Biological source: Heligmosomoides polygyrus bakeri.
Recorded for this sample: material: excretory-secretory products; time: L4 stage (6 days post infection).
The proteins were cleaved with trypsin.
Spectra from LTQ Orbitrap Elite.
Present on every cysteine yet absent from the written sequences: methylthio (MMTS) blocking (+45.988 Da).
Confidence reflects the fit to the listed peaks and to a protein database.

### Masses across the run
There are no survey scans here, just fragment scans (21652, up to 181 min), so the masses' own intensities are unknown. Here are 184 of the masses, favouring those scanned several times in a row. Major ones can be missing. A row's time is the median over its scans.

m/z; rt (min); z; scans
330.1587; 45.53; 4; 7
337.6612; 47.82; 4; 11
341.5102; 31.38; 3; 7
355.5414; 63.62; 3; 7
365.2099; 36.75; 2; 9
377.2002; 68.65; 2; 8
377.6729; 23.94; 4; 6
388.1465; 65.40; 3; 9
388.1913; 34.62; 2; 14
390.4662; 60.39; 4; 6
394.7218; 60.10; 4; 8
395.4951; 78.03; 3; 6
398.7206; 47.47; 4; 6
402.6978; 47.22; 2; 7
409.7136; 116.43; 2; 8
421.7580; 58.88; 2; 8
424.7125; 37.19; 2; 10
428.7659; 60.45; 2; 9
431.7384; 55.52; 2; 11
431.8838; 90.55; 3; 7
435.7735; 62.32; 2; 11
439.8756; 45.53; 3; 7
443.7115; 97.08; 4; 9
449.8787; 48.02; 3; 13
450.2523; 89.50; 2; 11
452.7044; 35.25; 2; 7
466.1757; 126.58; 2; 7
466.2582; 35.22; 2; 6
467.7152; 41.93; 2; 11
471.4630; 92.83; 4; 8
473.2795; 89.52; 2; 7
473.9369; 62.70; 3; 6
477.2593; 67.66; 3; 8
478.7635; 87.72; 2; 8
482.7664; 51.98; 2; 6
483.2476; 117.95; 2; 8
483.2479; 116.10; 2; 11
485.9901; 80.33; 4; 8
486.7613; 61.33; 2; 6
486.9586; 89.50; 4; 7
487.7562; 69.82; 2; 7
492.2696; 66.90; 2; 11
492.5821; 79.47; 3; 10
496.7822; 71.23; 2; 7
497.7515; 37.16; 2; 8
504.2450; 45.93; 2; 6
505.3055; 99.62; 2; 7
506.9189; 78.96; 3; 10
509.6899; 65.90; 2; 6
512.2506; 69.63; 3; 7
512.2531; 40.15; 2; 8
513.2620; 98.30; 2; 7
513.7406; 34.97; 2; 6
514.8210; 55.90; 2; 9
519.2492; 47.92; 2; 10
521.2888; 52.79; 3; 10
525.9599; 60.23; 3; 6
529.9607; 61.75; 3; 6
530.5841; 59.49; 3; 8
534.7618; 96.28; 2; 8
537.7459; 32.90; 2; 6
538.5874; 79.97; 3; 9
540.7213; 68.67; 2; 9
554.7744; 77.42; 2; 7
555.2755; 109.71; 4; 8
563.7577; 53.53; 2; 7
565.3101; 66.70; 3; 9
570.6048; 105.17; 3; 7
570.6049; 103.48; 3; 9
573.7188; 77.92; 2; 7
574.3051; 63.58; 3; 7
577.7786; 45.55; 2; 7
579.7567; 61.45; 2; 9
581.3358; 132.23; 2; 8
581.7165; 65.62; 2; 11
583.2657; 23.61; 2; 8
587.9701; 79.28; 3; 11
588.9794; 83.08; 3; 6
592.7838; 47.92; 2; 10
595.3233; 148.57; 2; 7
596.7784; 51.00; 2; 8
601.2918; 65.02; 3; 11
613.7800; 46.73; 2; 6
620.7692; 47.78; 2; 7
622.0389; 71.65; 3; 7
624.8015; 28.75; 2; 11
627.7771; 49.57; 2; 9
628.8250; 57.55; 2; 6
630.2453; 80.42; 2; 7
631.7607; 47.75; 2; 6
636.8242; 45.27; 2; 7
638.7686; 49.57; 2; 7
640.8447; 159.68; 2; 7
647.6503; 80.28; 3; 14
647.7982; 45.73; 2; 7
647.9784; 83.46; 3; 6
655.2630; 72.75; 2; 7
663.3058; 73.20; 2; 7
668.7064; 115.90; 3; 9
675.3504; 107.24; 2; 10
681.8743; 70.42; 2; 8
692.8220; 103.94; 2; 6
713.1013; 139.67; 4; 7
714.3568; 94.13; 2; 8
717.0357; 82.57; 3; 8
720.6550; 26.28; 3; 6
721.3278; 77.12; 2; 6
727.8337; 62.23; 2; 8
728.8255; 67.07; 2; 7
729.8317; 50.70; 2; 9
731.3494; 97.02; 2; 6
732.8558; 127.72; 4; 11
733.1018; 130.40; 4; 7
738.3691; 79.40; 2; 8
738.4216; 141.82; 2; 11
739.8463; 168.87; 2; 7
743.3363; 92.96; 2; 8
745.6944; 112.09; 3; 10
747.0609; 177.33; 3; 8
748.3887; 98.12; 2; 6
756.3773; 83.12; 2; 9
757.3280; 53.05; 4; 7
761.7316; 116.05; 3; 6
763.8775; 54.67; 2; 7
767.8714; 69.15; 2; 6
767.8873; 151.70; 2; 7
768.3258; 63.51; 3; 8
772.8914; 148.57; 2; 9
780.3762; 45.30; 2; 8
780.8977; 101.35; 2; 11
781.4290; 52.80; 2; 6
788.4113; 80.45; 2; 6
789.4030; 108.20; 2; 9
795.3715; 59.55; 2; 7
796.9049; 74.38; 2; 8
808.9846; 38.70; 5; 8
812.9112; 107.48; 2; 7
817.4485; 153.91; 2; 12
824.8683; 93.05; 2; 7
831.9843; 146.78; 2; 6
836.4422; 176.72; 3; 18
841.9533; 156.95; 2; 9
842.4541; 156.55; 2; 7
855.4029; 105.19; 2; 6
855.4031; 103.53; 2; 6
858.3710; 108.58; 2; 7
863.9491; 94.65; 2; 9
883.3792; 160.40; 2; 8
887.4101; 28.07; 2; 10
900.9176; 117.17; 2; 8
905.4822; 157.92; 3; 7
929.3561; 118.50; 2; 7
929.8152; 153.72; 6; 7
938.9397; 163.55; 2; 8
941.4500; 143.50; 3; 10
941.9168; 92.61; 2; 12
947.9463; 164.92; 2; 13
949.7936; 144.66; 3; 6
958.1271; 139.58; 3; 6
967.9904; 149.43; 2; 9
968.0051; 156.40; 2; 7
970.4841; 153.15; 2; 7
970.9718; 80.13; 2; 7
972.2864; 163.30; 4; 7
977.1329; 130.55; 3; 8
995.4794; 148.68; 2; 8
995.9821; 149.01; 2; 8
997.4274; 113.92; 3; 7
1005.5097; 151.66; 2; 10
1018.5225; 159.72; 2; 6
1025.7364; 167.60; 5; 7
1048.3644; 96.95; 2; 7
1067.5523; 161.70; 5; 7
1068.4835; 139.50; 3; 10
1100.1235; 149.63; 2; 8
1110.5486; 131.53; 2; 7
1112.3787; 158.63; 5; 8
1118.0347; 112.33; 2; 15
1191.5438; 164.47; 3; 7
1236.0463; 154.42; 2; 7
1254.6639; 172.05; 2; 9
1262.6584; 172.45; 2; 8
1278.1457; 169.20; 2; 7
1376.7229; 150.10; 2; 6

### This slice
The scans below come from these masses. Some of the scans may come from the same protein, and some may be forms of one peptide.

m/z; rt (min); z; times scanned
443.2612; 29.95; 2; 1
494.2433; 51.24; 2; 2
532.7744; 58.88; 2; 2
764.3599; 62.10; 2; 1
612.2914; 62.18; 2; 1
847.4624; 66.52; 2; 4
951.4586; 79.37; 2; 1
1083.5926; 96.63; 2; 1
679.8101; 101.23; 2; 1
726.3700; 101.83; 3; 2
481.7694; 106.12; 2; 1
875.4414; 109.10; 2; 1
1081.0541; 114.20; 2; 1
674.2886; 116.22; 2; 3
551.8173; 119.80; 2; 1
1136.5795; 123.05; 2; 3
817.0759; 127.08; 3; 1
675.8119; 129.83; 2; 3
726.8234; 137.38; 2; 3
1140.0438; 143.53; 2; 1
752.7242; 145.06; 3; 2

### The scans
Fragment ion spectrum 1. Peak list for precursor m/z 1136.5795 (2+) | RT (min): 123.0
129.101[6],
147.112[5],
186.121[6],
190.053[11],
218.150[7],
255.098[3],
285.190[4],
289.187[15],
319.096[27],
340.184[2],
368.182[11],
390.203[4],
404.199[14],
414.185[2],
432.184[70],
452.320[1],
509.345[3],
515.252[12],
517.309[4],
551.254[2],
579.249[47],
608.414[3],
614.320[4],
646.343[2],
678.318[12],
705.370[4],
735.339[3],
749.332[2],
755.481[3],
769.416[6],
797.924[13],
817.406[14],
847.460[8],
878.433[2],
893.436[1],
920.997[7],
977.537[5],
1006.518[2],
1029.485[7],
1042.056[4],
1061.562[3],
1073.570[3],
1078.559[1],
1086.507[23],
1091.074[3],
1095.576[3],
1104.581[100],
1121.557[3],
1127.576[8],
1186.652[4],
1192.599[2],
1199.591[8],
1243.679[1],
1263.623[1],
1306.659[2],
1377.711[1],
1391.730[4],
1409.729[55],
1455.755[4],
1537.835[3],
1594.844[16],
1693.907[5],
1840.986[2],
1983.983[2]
Fragment annotation: 129.10 y1-18, 147.11 y1, 190.05 b1, 218.15 y2, 255.10 b2-64, 285.19 internal-VGK, 289.19 y3, 319.10 b2, 368.18 b3-64, 390.20 internal-ELF, 432.18 b3, 452.32 internal-KPLL, 515.25 b4-64, 551.25 a4, 579.25 b4, 614.32 b5-64, 646.34 y6, 678.32 b5, 705.37 y14^2+, 735.34 b6, 769.42 y15^2+, 797.92 y16^2+, 817.41 y8, 847.46 y17^2+, 878.43 b16^2+, 921.00 y18^2+, 977.54 y19^2+, 1029.49 y10, 1042.06 y20^2+, 1073.57 b9, 1086.51 y11, 1104.58 precursor-64^2+, 1127.58 precursor-18^2+, 1186.65 b10, 1199.59 y12, 1243.68 b11, 1409.73 y14, 1455.76 b13, 1537.84 y15, 1594.84 y16, 1693.91 y17, 1840.99 y18, 1983.98 b18
Rank 1: [Acetyl]-M[Oxidation]ELFVGKPLLGPDGNEIDAAK, 0.99
From: Thioredoxin domain-containing protein (HPBE_LOCUS18691, A0A183G9Q9)

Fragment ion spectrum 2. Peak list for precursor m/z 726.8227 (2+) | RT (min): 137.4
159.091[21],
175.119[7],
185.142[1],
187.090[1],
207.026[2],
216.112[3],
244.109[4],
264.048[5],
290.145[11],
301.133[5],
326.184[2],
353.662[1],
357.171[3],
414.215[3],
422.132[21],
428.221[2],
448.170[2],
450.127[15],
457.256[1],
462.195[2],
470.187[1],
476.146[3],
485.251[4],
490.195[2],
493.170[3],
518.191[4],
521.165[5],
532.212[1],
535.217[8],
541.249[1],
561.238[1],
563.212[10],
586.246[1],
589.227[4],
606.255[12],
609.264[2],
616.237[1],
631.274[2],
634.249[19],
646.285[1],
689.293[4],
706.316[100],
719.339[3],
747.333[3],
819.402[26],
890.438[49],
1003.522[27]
Fragment annotation: 159.09 Imm-W, 175.12 y1, 207.03 b2, 216.11 internal-GW-28, 244.11 internal-GW, 264.05 b3, 290.15 y2, 301.13 internal-GGW, 353.66 y6^2+, 414.22 internal-GGWL, 422.13 a4, 450.13 b4, 462.20 y4, 535.22 a5, 563.21 b5, 606.26 a6, 609.26 y5, 616.24 b6-18, 634.25 b6, 689.29 y6-17, 706.32 y6, 719.34 a7, 747.33 b7, 819.40 y7, 890.44 y8, 1003.52 y9
Rank 1: CGGWLAIPFGDDR, 0.99
From: Thioredoxin domain-containing protein (HPBE_LOCUS18691, A0A183G9Q9)

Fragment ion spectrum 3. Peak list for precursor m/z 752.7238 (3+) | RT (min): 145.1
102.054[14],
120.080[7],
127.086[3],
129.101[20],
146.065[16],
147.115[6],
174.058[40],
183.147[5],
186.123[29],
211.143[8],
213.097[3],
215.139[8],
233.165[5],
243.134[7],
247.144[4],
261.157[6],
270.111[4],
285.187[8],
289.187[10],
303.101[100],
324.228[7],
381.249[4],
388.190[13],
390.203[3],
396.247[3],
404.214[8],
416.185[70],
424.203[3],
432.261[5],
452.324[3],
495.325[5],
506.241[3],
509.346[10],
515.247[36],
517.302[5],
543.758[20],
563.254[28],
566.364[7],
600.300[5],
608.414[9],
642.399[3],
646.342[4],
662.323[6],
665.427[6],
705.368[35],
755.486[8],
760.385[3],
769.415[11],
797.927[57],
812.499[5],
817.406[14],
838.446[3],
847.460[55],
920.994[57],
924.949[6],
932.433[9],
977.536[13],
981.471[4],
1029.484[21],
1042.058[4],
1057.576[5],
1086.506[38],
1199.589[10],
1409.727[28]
Against scan 1, the neutral mass is about 15.99 Da lighter. Recurring here: scan 1's y14, y14^2+, y15^2+, y16^2+, y17^2+, y18^2+, y19^2+ and y20^2+. Shifted by that mass: that scan's b1 to 174.06, b2 to 303.10, b3 to 416.19, b4 to 563.25, b5 to 662.32.
Fragment annotation: 102.05 Imm-E, 120.08 Imm-F, 129.10 y1-18, 146.07 a1, 147.12 y1, 174.06 b1, 186.12 internal-GK, 211.14 internal-PL, 215.14 internal-EL-28, 243.13 internal-EL, 247.14 internal-FV, 270.11 internal-GPD, 289.19 y3, 303.10 b2, 324.23 internal-PLL, 381.25 internal-PLLG, 388.19 a3, 390.20 internal-ELF, 404.21 y4, 416.19 b3, 432.26 internal-FVGK, 452.32 internal-KPLL, 506.24 y10-18^2+, 515.25 y10^2+, 517.30 y5, 543.76 y11^2+, 563.25 b4, 600.30 y12^2+, 646.34 y6, 662.32 b5, 705.37 y14^2+, 760.39 y7, 769.42 y15^2+, 797.93 y16^2+, 817.41 y8, 847.46 y17^2+, 920.99 y18^2+, 932.43 y9, 977.54 y19^2+, 1029.48 y10, 1042.06 y20^2+, 1057.58 b9, 1086.51 y11, 1199.59 y12, 1409.73 y14
Rank 1: [Acetyl]-MELFVGKPLLGPDGNEIDAAK, 0.99
From: Thioredoxin domain-containing protein (HPBE_LOCUS18691, A0A183G9Q9)

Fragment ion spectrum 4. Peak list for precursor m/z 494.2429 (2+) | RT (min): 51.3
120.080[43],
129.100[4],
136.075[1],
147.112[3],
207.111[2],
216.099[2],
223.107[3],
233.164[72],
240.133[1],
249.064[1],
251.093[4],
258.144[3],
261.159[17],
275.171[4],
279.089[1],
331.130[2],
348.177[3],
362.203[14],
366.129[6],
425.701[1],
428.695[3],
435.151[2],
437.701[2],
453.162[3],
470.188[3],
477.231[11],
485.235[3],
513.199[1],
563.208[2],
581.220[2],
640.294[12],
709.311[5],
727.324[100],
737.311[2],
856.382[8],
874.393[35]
Fragment annotation: 120.08 Imm-F, 136.08 Imm-Y, 147.11 y1, 216.10 internal-SQ, 233.16 a2, 258.14 y2-17, 261.16 b2, 275.17 y2, 362.20 y3, 366.13 internal-SYD, 428.70 y7-18^2+, 437.70 y7^2+, 453.16 internal-SYDS, 477.23 y4, 485.24 precursor-18^2+, 513.20 internal-FSYD, 640.29 y5, 709.31 y6-18, 727.32 y6, 856.38 y7-18, 874.39 y7
Rank 1: LFSYDSQK, 0.99
From: SCP domain-containing protein (HPBE_LOCUS10165, A0A183FQW3)

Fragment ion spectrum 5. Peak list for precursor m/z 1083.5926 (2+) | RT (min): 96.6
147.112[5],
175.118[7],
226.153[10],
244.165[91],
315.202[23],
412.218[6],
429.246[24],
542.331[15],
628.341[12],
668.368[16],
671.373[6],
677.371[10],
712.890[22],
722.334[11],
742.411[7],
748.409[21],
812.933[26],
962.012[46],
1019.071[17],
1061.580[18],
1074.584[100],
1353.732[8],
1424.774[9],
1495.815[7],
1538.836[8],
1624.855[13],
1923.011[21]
Fragment annotation: 147.11 y1, 226.15 y2-18, 244.17 y2, 315.20 y3, 412.22 y4-17, 429.25 y4, 542.33 y5, 628.34 b5, 668.37 b12-18^2+, 671.37 y6, 677.37 b12^2+, 712.89 b13^2+, 742.41 y7, 748.41 b14^2+, 812.93 b15^2+, 962.01 b18^2+, 1019.07 y19^2+, 1074.58 precursor-18^2+, 1353.73 b12, 1424.77 b13, 1495.82 b14, 1538.84 y15, 1624.86 b15, 1923.01 b18
Rank 1: ETQLRPILETTAAAEINAPK, 0.99
From: Aspartyl aminopeptidase (HPBE_LOCUS21784, A0A3P8D9G3)

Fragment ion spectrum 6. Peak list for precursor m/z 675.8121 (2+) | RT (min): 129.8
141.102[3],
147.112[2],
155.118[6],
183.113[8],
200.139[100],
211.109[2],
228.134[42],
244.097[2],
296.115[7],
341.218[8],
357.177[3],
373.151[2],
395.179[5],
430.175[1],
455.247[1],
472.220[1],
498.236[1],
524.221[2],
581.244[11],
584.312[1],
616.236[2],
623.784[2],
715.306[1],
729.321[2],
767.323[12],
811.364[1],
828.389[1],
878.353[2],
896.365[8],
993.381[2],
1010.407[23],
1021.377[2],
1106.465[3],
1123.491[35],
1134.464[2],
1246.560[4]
Fragment annotation: 147.11 y1, 200.14 a2, 211.11 b2-17, 228.13 b2, 341.22 b3, 357.18 internal-LNE, 373.15 internal-EWG, 395.18 y3, 430.18 internal-NEW, 472.22 internal-WGEV, 524.22 y4, 581.24 y5, 767.32 y6, 878.35 y7-18, 896.37 y7, 993.38 y8-17, 1010.41 y8, 1106.47 y9-17, 1123.49 y9
Rank 1: NILNEWGEVCK, 0.99
From: Mesencephalic astrocyte-derived neurotrophic factor homolog (HPBE_LOCUS9231, A0A183FNV3)

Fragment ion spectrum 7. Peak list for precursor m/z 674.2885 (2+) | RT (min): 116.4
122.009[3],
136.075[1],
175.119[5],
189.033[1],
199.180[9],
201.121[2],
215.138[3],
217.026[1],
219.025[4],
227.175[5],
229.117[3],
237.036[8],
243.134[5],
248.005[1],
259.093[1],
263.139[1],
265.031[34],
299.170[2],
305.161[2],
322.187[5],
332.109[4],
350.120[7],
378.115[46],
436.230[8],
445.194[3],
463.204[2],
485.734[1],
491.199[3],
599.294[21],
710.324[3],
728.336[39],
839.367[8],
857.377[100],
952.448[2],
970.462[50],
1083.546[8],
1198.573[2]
Fragment annotation: 122.01 a1, 136.08 Imm-Y, 175.12 y1, 199.18 internal-LL-28, 215.14 internal-LE-28, 227.18 internal-LL, 229.12 internal-DL, 237.04 a2, 243.13 internal-LE, 259.09 internal-EE, 265.03 b2, 305.16 y2-17, 322.19 y2, 350.12 a3, 378.12 b3, 436.23 y3, 463.20 a4, 485.73 y7^2+, 491.20 b4, 599.29 y4, 710.32 y5-18, 728.34 y5, 839.37 y6-18, 857.38 y6, 952.45 y7-18, 970.46 y7, 1083.55 y8, 1198.57 y9
Rank 1: CDLLEEYNFR, 0.99
From: SCP domain-containing protein (HPBE_LOCUS10165, A0A183FQW3)

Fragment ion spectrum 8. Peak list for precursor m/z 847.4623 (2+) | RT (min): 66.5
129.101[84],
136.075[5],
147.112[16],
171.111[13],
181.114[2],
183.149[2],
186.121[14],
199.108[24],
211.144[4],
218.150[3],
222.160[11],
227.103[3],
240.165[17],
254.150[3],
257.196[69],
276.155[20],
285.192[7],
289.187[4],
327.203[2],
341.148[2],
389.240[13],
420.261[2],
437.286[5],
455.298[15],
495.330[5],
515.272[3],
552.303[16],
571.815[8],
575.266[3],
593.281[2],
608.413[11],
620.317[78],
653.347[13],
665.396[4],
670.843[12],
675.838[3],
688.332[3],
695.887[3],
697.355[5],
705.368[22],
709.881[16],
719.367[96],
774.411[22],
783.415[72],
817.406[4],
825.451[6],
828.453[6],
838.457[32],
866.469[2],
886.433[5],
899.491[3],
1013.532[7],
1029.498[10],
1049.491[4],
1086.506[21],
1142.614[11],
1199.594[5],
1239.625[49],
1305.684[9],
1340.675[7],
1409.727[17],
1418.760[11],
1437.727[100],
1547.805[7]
Against scan 3, the neutral mass is about 562.24 Da lighter. Shared peaks include that scan's y1, y3, y8, y11, y12, y14 and y14^2+. Shifted by that mass: that scan's b9 to 495.33 (b5 here).
Fragment annotation: 129.10 a2, 147.11 y1, 218.15 y2, 257.20 a3, 285.19 b3, 289.19 y3, 495.33 b5, 608.41 b6, 705.37 y14^2+, 774.41 b16^2+, 817.41 y8, 838.46 precursor-18^2+, 1086.51 y11, 1199.59 y12, 1409.73 y14, 1547.81 b16
Rank 1: VGKPLLGPDGNEIDAAK, 0.99
From: Thioredoxin domain-containing protein (HPBE_LOCUS18691, A0A183G9Q9)

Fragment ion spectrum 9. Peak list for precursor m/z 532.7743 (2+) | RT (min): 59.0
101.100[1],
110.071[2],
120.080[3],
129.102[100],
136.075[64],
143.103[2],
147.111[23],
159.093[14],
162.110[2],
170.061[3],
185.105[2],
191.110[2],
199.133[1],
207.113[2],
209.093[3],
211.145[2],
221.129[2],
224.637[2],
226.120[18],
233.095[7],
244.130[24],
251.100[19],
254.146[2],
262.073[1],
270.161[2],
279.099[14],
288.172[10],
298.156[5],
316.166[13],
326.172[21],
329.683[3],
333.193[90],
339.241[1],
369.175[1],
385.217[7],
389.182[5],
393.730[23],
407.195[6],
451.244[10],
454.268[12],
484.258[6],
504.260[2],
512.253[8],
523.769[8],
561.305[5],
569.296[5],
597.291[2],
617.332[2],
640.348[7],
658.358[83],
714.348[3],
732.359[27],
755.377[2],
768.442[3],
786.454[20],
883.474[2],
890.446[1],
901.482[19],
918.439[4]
Fragment annotation: 129.10 y1-18, 136.08 Imm-Y, 147.11 y1, 159.09 Imm-W, 211.15 internal-PL, 244.13 internal-DK, 279.10 b2, 316.17 y2-17, 326.17 internal-PLD, 329.68 y5^2+, 333.19 y2, 339.24 internal-KPL, 385.22 y6-17^2+, 389.18 b3-18, 393.73 y6^2+, 407.20 b3, 451.24 y7^2+, 454.27 internal-DKPL, 512.25 internal-PLDW, 523.77 precursor-18^2+, 561.31 y4, 617.33 b5, 640.35 y5-18, 658.36 y5, 714.35 b6-18, 732.36 b6, 768.44 y6-18, 786.45 y6, 883.47 y7-18, 890.45 a7, 901.48 y7, 918.44 b7
Rank 1: YDKPLDWK, 0.99
From: Mesencephalic astrocyte-derived neurotrophic factor homolog (HPBE_LOCUS9231, A0A183FNV3)

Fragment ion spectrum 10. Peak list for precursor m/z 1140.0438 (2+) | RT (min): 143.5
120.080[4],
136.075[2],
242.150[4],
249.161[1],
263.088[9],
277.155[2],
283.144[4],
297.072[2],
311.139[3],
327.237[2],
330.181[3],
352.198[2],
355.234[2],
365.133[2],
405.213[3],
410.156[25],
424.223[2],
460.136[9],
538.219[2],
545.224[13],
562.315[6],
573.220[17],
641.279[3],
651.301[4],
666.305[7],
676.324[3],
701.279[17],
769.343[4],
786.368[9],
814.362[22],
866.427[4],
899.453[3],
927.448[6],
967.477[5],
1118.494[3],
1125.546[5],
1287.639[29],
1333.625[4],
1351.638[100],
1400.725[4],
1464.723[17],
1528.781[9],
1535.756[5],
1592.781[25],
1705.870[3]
Fragment annotation: 120.08 Imm-F, 136.08 Imm-Y, 242.15 internal-IGA, 249.16 internal-YI-28, 263.09 b2, 277.16 internal-YI, 283.14 internal-FY-28, 297.07 internal-CF, 311.14 internal-FY, 355.23 internal-IGAL, 405.21 internal-YIGA, 410.16 b3, 424.22 internal-FYI, 460.14 internal-CFY, 545.22 a4, 573.22 b4, 676.32 y13^2+, 786.37 a7, 814.36 b7, 866.43 y8, 899.45 a8, 927.45 b8, 967.48 y9, 1125.55 y11, 1287.64 y13-64, 1333.63 y13-18, 1351.64 y13, 1400.73 y14-64, 1464.72 y14, 1528.78 y16-64, 1535.76 y15, 1592.78 y16, 1705.87 y17
Rank 1: LCFYIGALPESATSIM[Oxidation]GDISK at M+1, 0.99
From: Mesencephalic astrocyte-derived neurotrophic factor homolog (HPBE_LOCUS9231, A0A183FNV3)

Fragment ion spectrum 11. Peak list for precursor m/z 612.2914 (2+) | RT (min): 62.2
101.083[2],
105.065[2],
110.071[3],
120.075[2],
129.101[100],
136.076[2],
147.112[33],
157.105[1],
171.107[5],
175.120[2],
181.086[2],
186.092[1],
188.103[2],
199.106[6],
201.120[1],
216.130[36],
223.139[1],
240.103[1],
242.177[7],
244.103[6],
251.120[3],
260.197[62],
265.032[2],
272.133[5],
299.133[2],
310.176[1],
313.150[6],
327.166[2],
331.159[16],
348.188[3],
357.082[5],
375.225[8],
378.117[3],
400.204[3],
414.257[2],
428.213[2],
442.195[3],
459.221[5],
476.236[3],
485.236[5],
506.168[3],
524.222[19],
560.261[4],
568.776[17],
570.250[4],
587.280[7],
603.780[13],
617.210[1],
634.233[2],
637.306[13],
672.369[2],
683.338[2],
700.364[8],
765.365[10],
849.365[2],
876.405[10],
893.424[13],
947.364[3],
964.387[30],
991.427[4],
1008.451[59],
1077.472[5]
Fragment annotation: 129.10 y1-18, 147.11 y1, 199.11 b2-17, 260.20 y2, 265.03 internal-CD, 313.15 b3-18, 331.16 b3, 375.23 y3, 378.12 internal-ICD, 442.20 b4-17, 459.22 b4, 485.24 internal-DQQI, 524.22 y4, 560.26 y9-17^2+, 568.78 y9^2+, 570.25 b5-17, 587.28 b5, 603.78 precursor-17^2+, 637.31 y5, 672.37 a6, 683.34 b6-17, 700.36 b6, 765.37 y6, 849.37 b7, 876.41 y7-17, 893.42 y7, 947.36 b8-17, 964.39 b8, 991.43 y8-17, 1008.45 y8, 1077.47 b9
Rank 1: SKDQQICDLK, 0.99
From: Mesencephalic astrocyte-derived neurotrophic factor homolog (HPBE_LOCUS9231, A0A183FNV3)

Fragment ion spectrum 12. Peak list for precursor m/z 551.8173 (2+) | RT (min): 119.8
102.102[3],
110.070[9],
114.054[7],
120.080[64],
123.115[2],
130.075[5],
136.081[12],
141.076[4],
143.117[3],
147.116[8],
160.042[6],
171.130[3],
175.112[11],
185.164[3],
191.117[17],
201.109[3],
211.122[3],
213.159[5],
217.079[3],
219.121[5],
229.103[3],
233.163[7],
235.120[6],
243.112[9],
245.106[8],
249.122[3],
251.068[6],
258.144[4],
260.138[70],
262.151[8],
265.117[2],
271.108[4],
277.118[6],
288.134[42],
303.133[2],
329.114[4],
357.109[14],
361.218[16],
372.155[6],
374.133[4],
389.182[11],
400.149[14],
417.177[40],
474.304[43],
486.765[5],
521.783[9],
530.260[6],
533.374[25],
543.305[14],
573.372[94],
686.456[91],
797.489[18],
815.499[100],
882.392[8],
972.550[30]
Fragment annotation: 120.08 Imm-F, 185.16 internal-IV-28, 213.16 internal-IV, 249.12 internal-FE-28, 260.14 a2, 262.15 y2, 271.11 b2-17, 277.12 internal-FE, 288.13 b2, 361.22 y3, 389.18 a3, 400.15 b3-17, 417.18 b3, 474.30 y4, 530.26 b4, 543.31 precursor-17^2+, 573.37 y5, 686.46 y6, 797.49 y7-18, 815.50 y7
Rank 1: [Delta:H(2)C(2)]-NFEIVLVSR, 0.70
From: Thioredoxin domain-containing protein (HPBE_LOCUS18691, A0A183G9Q9), if the peptide is right

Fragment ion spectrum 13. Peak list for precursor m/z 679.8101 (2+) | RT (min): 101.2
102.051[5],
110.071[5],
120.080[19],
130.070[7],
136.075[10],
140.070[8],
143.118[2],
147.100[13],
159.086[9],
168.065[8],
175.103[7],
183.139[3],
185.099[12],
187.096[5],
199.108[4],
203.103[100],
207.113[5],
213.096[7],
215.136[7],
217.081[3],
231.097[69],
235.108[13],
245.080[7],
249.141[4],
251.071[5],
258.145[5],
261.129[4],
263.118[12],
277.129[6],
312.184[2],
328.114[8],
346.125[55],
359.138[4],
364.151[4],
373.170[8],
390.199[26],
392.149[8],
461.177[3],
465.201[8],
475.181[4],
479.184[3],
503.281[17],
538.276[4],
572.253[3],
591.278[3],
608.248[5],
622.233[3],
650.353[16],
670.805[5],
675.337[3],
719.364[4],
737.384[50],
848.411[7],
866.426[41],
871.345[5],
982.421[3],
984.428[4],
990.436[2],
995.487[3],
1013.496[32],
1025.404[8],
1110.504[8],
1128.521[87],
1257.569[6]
Fragment annotation: 120.08 Imm-F, 203.10 a2, 207.11 internal-SF-28, 217.08 internal-ES, 231.10 b2, 235.11 internal-SF, 258.15 y2-18, 328.11 b3-18, 346.13 b3, 364.15 internal-FES, 373.17 y3-17, 390.20 y3, 475.18 b4-18, 503.28 y4, 622.23 b5, 650.35 y5, 670.81 precursor-18^2+, 737.38 y6, 848.41 y7-18, 866.43 y7, 995.49 y8-18, 1013.50 y8, 1110.50 y9-18, 1128.52 y9, 1257.57 y10
Rank 1: TEDFESFLNEK, 0.99
From: Large ribosomal subunit protein eL22 (HPBE_LOCUS25073, A0A183GQV4)

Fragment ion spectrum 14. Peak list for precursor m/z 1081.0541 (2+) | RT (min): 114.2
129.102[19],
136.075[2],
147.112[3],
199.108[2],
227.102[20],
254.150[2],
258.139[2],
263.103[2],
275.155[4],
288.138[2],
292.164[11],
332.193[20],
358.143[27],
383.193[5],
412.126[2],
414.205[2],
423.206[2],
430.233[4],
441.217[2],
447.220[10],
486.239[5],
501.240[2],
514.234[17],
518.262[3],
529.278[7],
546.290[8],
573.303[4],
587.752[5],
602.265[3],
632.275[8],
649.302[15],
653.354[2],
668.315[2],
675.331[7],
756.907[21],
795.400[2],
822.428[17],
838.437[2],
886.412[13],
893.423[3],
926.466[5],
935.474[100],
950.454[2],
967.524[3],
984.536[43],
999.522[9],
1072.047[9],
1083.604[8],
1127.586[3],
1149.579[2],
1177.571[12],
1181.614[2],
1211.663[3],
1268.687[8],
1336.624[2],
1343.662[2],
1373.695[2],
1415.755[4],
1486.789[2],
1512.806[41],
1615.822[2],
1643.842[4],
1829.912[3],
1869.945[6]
Fragment annotation: 129.10 y1-18, 136.08 Imm-Y, 147.11 y1, 199.11 internal-PE-28, 227.10 internal-PE, 292.16 b2, 332.19 y3, 358.14 internal-PEM, 447.22 y4, 486.24 internal-KPEM, 518.26 b4, 529.28 internal-PFGQV, 546.29 y5, 602.27 internal-PEMPF, 632.28 b5-17, 649.30 b5, 653.35 internal-PVLEVD, 675.33 y6, 756.91 y14^2+, 822.43 y15^2+, 893.42 b7, 926.47 y17-18^2+, 935.47 y17^2+, 984.54 y9, 999.52 y18^2+, 1072.05 precursor-18^2+, 1083.60 y10, 1149.58 a10, 1177.57 b10, 1211.66 y11, 1268.69 y12, 1373.70 b12, 1415.76 y13, 1486.79 b13, 1512.81 y14, 1615.82 b14, 1643.84 y15, 1829.91 b16, 1869.95 y17
Rank 1: YKPEMPFGQVPVLEVDGQK, 0.75

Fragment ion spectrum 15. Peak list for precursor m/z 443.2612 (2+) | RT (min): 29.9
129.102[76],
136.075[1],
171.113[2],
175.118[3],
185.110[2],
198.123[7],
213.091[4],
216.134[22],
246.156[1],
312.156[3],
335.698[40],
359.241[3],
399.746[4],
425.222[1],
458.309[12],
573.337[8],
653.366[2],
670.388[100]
Fragment annotation: 175.12 y1, 198.12 b2-18, 216.13 b2, 246.16 y2, 312.16 internal-PDV, 335.70 y6^2+, 359.24 y3, 399.75 y7^2+, 458.31 y4, 573.34 y5, 653.37 y6-17, 670.39 y6
Rank 1: SKPDVIAR, 0.99
From: Mesencephalic astrocyte-derived neurotrophic factor homolog (HPBE_LOCUS9231, A0A183FNV3)

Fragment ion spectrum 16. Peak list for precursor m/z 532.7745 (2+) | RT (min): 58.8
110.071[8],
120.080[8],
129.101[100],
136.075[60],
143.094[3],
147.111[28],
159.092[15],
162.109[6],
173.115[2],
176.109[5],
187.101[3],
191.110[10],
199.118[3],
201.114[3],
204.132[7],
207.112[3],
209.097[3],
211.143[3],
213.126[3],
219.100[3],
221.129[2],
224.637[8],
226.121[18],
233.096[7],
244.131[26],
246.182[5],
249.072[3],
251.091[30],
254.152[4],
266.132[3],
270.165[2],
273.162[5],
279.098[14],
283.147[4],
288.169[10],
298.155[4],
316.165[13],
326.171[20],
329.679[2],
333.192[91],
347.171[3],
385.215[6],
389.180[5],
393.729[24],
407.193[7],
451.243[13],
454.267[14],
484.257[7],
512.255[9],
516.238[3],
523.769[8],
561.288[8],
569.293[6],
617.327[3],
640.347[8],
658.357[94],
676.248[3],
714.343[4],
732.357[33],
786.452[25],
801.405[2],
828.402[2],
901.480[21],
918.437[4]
Same precursor as scan 9 and at about the same time. The peaks in common include scan 9's y1, y2, y5, y5^2+, y6, y6^2+, y7 and y7^2+.
Fragment annotation: 129.10 y1-18, 136.08 Imm-Y, 147.11 y1, 159.09 Imm-W, 211.14 internal-PL, 244.13 internal-DK, 279.10 b2, 316.17 y2-17, 326.17 internal-PLD, 329.68 y5^2+, 333.19 y2, 385.22 y6-17^2+, 389.18 b3-18, 393.73 y6^2+, 407.19 b3, 451.24 y7^2+, 454.27 internal-DKPL, 523.77 precursor-18^2+, 617.33 b5, 640.35 y5-18, 658.36 y5, 714.34 b6-18, 732.36 b6, 786.45 y6, 901.48 y7, 918.44 b7
Rank 1: YDKPLDWK, 0.99
From: Mesencephalic astrocyte-derived neurotrophic factor homolog (HPBE_LOCUS9231, A0A183FNV3)

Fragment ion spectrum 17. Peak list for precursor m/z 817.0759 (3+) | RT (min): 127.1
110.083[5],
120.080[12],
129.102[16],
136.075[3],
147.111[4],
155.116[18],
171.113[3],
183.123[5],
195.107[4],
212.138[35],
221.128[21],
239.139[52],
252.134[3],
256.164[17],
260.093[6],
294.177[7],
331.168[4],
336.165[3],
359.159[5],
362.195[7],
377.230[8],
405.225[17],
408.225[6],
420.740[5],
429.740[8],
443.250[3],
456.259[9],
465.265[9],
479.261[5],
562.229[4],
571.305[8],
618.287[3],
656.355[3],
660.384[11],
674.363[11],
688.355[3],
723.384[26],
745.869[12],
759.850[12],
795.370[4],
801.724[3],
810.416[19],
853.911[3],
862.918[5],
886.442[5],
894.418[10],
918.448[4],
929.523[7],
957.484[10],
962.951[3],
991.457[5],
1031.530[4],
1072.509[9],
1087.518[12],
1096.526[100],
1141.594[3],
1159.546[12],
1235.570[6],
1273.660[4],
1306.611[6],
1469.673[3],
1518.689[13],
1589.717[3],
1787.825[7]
Fragment annotation: no assignments
Rank 1: unidentified

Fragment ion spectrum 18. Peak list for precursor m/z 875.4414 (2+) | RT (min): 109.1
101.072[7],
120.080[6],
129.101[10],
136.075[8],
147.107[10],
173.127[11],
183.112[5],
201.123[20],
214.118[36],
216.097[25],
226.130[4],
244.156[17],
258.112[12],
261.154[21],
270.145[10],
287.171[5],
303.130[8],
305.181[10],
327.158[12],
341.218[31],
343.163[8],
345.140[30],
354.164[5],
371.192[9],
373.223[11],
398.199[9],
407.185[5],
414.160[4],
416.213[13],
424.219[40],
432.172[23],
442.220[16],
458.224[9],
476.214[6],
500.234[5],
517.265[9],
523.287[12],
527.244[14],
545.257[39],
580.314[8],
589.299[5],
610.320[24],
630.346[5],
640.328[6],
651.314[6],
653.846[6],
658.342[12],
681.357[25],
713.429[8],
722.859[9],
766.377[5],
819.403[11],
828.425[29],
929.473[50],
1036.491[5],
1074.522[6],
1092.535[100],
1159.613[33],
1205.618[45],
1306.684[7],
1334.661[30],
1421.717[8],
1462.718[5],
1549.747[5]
Fragment annotation: 101.07 Imm-Q, 120.08 Imm-F, 129.10 y1-18, 136.08 Imm-Y, 173.13 a2, 183.11 b2-18, 201.12 b2, 216.10 internal-SQ, 261.15 y2, 270.15 b3-18, 303.13 internal-SSQ, 345.14 internal-SQE, 371.19 internal-QEI, 398.20 b4-18, 416.21 b4, 424.22 y3, 432.17 internal-SSQE, 458.22 internal-SQEI, 517.27 a5, 523.29 y4, 527.24 b5-18, 545.26 b5, 610.32 y5, 630.35 a6, 640.33 b6-18, 658.34 b6, 681.36 y6, 722.86 y12-18^2+, 766.38 y13-18^2+, 828.43 y7, 929.47 y8, 1074.52 y9-18, 1092.54 y9, 1205.62 y10, 1334.66 y11, 1462.72 y12, 1549.75 y13
Rank 1: LSSQEIYTFASVYNK, 0.99
From: EF hand (HPBE_LOCUS4538, A0A183FDZ8)

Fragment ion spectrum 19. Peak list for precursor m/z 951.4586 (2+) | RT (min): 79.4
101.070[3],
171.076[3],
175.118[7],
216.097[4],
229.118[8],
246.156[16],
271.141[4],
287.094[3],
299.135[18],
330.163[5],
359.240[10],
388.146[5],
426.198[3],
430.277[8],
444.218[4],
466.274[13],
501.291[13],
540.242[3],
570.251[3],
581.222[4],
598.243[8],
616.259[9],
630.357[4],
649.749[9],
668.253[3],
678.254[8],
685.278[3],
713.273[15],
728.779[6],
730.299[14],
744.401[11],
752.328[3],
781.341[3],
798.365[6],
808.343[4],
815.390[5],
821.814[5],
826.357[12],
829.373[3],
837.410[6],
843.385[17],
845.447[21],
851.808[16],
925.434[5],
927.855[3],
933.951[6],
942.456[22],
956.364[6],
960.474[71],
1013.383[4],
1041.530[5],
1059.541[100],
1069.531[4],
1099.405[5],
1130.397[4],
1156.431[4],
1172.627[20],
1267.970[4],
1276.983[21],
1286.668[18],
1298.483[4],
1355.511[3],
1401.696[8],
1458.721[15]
Fragment annotation: 175.12 y1, 216.10 internal-TN, 229.12 b2, 246.16 y2, 330.16 b3, 359.24 y3, 388.15 internal-DTNG, 426.20 b4-18, 430.28 y4, 598.24 b6-18, 616.26 b6, 630.36 y6, 713.27 b7-17, 730.30 b7, 744.40 y7, 815.39 a8, 826.36 b8-17, 837.41 y16^2+, 843.39 b8, 845.45 y8, 925.43 b9-17, 942.46 b9, 960.47 y9, 1041.53 y10-18, 1059.54 y10, 1172.63 y11, 1286.67 y12, 1401.70 y13, 1458.72 y14
Rank 1: LDTNGDNIVDTNEAAIAR, 0.90
From: EF hand (HPBE_LOCUS4538, A0A183FDZ8)

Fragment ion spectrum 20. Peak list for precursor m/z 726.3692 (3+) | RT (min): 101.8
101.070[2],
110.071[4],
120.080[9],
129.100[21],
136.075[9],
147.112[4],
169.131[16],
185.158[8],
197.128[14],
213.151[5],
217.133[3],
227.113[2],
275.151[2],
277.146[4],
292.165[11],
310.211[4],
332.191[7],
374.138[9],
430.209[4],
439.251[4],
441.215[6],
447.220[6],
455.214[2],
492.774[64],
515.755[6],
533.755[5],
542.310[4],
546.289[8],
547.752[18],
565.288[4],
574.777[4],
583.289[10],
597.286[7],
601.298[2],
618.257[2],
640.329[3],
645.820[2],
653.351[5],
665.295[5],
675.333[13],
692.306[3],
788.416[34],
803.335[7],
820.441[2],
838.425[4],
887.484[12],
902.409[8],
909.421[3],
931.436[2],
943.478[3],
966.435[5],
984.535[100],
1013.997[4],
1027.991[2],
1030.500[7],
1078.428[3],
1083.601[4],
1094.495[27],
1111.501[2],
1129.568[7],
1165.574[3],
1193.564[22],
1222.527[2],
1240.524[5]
Fragment annotation: 101.07 Imm-Q, 120.08 Imm-F, 136.08 Imm-Y, 147.11 y1, 197.13 internal-VP, 292.17 b2, 310.21 internal-PVL, 332.19 y3, 374.14 internal-PEM[Oxidation], 430.21 internal-PFGQ, 447.22 y4, 455.21 b7^2+, 492.77 y9^2+, 542.31 y10^2+, 546.29 y5, 547.75 b9^2+, 597.29 b10^2+, 601.30 b5-64, 618.26 internal-PEM[Oxidation]PF, 645.82 b11^2+, 653.35 internal-PVLEVD, 665.30 b5, 675.33 y6, 788.42 y7, 887.48 y8, 909.42 b7, 943.48 y17^2+, 966.44 b8, 984.54 y9, 1030.50 b9-64, 1083.60 y10, 1094.50 b9, 1129.57 b10-64, 1165.57 a10, 1193.56 b10
Rank 1: YKPEM[Oxidation]PFGQVPVLEVDGQK, 0.60 / YKP[Oxidation]EMPFGQVPVLEVDGQK, 0.15

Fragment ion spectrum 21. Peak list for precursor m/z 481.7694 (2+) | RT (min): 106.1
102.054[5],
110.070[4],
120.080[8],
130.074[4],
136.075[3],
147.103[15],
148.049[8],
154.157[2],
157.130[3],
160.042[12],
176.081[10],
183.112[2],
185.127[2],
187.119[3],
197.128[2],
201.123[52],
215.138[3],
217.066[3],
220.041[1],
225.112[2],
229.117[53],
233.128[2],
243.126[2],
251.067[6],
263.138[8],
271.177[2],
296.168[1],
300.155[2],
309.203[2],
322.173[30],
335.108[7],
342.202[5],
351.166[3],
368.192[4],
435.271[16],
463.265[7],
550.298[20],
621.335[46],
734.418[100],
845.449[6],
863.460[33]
Fragment annotation: 102.05 Imm-E, 120.08 Imm-F, 185.13 internal-LA, 201.12 a2, 229.12 b2, 271.18 y2-17, 300.16 internal-LAD, 342.20 b3, 435.27 y3, 550.30 y4, 621.34 y5, 734.42 y6, 845.45 y7-18, 863.46 y7
Rank 1: VELADFIR, 0.99
From: Stromal cell-derived factor 4 (HPBE_LOCUS4536, A0A183FDZ6)

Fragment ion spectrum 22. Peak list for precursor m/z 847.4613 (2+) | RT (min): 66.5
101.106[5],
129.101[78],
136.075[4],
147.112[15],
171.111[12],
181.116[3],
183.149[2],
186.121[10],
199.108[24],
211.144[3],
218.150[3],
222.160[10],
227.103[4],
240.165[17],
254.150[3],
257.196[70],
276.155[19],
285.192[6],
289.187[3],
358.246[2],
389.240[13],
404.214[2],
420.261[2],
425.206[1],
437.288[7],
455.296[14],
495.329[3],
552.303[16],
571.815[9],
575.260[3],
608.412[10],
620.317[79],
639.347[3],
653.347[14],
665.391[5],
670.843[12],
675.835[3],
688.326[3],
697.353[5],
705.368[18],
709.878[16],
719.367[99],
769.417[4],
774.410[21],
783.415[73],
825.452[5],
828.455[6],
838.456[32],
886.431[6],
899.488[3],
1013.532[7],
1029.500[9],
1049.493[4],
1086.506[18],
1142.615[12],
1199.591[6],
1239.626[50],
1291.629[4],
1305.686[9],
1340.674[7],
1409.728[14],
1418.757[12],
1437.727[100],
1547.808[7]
The same precursor as scan 8 and at about the same time. The peaks in common include that scan's b16^2+, y1, y2, y3, y11, y12, y14 and y14^2+.
Fragment annotation: 101.11 Imm-K, 129.10 a2, 147.11 y1, 218.15 y2, 257.20 a3, 285.19 b3, 289.19 y3, 404.21 y4, 495.33 b5, 608.41 b6, 705.37 y14^2+, 769.42 y15^2+, 774.41 b16^2+, 838.46 precursor-18^2+, 1086.51 y11, 1199.59 y12, 1409.73 y14, 1547.81 b16
Rank 1: VGKPLLGPDGNEIDAAK, 0.99
From: Thioredoxin domain-containing protein (HPBE_LOCUS18691, A0A183G9Q9)

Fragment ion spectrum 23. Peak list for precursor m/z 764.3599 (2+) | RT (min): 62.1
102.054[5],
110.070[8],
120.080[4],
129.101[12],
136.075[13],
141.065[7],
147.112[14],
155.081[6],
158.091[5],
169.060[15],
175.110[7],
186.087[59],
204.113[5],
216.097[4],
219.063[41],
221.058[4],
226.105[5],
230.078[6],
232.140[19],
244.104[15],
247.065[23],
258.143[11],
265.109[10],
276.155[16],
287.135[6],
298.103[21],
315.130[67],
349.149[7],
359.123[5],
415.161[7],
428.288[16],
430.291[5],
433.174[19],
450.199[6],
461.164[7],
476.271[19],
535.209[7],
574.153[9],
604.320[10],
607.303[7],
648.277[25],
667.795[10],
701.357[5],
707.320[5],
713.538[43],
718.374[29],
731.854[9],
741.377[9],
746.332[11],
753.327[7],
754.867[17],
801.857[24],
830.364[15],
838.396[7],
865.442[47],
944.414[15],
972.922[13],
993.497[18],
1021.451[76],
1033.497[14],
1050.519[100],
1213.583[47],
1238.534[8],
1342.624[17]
Fragment annotation: 102.05 Imm-E, 120.08 Imm-F, 129.10 y1-18, 136.08 Imm-Y, 147.11 y1, 158.09 a2, 169.06 b2-17, 186.09 b2, 216.10 internal-QS, 258.14 y2-18, 276.16 y2, 287.14 a3, 298.10 b3-17, 315.13 b3, 349.15 internal-YGQ, 461.16 b4-17, 476.27 y4, 535.21 b5, 718.37 y6, 865.44 y7, 993.50 y8, 1033.50 y9-17, 1050.52 y9, 1213.58 y10, 1342.62 y11
Rank 1: ANEYGQFNQSIEK, 0.99
From: ERAP1_C domain-containing protein (HPBE_LOCUS6723, A0A183FIJ6)

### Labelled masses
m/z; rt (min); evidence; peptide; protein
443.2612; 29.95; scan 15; SKPDVIAR; Mesencephalic astrocyte-derived neurotrophic factor homolog (A0A183FNV3)
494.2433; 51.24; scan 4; LFSYDSQK; SCP domain-containing protein (A0A183FQW3)
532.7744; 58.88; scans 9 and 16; YDKPLDWK; Mesencephalic astrocyte-derived neurotrophic factor homolog (A0A183FNV3)
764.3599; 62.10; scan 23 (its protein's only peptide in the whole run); ANEYGQFNQSIEK; ERAP1_C domain-containing protein (A0A183FIJ6) (rests on one peptide)
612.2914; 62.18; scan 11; SKDQQICDLK; Mesencephalic astrocyte-derived neurotrophic factor homolog (A0A183FNV3)
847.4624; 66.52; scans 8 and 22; VGKPLLGPDGNEIDAAK; Thioredoxin domain-containing protein (A0A183G9Q9)
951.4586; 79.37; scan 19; LDTNGDNIVDTNEAAIAR; EF hand (A0A183FDZ8)
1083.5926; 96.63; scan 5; ETQLRPILETTAAAEINAPK; Aspartyl aminopeptidase (A0A3P8D9G3)
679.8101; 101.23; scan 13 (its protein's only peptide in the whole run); TEDFESFLNEK; Large ribosomal subunit protein eL22 (A0A183GQV4) (rests on one peptide)
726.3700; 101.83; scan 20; YKPEM[Oxidation]PFGQVPVLEVDGQK (uncertain); -
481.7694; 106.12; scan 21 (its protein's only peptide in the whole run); VELADFIR; Stromal cell-derived factor 4 (A0A183FDZ6) (rests on one peptide)
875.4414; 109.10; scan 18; LSSQEIYTFASVYNK; EF hand (A0A183FDZ8)
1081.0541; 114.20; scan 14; YKPEMPFGQVPVLEVDGQK (uncertain); -
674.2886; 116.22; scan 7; CDLLEEYNFR; SCP domain-containing protein (A0A183FQW3)
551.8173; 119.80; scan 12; [Delta:H(2)C(2)]-NFEIVLVSR (uncertain); Thioredoxin domain-containing protein (A0A183G9Q9), if the peptide is right
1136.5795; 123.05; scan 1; [Acetyl]-M[Oxidation]ELFVGKPLLGPDGNEIDAAK; Thioredoxin domain-containing protein (A0A183G9Q9)
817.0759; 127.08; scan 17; unknown; -
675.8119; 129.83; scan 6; NILNEWGEVCK; Mesencephalic astrocyte-derived neurotrophic factor homolog (A0A183FNV3)
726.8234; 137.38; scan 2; CGGWLAIPFGDDR; Thioredoxin domain-containing protein (A0A183G9Q9)
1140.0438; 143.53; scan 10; LCFYIGALPESATSIM[Oxidation]GDISK at M+1; Mesencephalic astrocyte-derived neurotrophic factor homolog (A0A183FNV3)
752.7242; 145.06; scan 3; [Acetyl]-MELFVGKPLLGPDGNEIDAAK; Thioredoxin domain-containing protein (A0A183G9Q9)

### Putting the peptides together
- Scans 1, 2, 3, 8 and 22: 3 peptides of Thioredoxin domain-containing protein (HPBE_LOCUS18691, A0A183G9Q9). These scans cover residues 1-21 and 83-95 of its 97 residues. Scan 12 may belong here too.
- Scans 4 and 7: 2 peptides of SCP domain-containing protein (HPBE_LOCUS10165, A0A183FQW3). These scans cover residues 24-33 and 44-51 of its 144 residues.
- Scans 6, 9, 10, 11, 15 and 16: 5 peptides of Mesencephalic astrocyte-derived neurotrophic factor homolog (HPBE_LOCUS9231, A0A183FNV3). These scans cover residues 43-50, 66-86, 103-120 and 134-144 of its 168 residues.
- Scans 18 and 19: 2 peptides of EF hand (HPBE_LOCUS4538, A0A183FDZ8). These scans cover residues 65-82 and 143-157 of its 200 residues.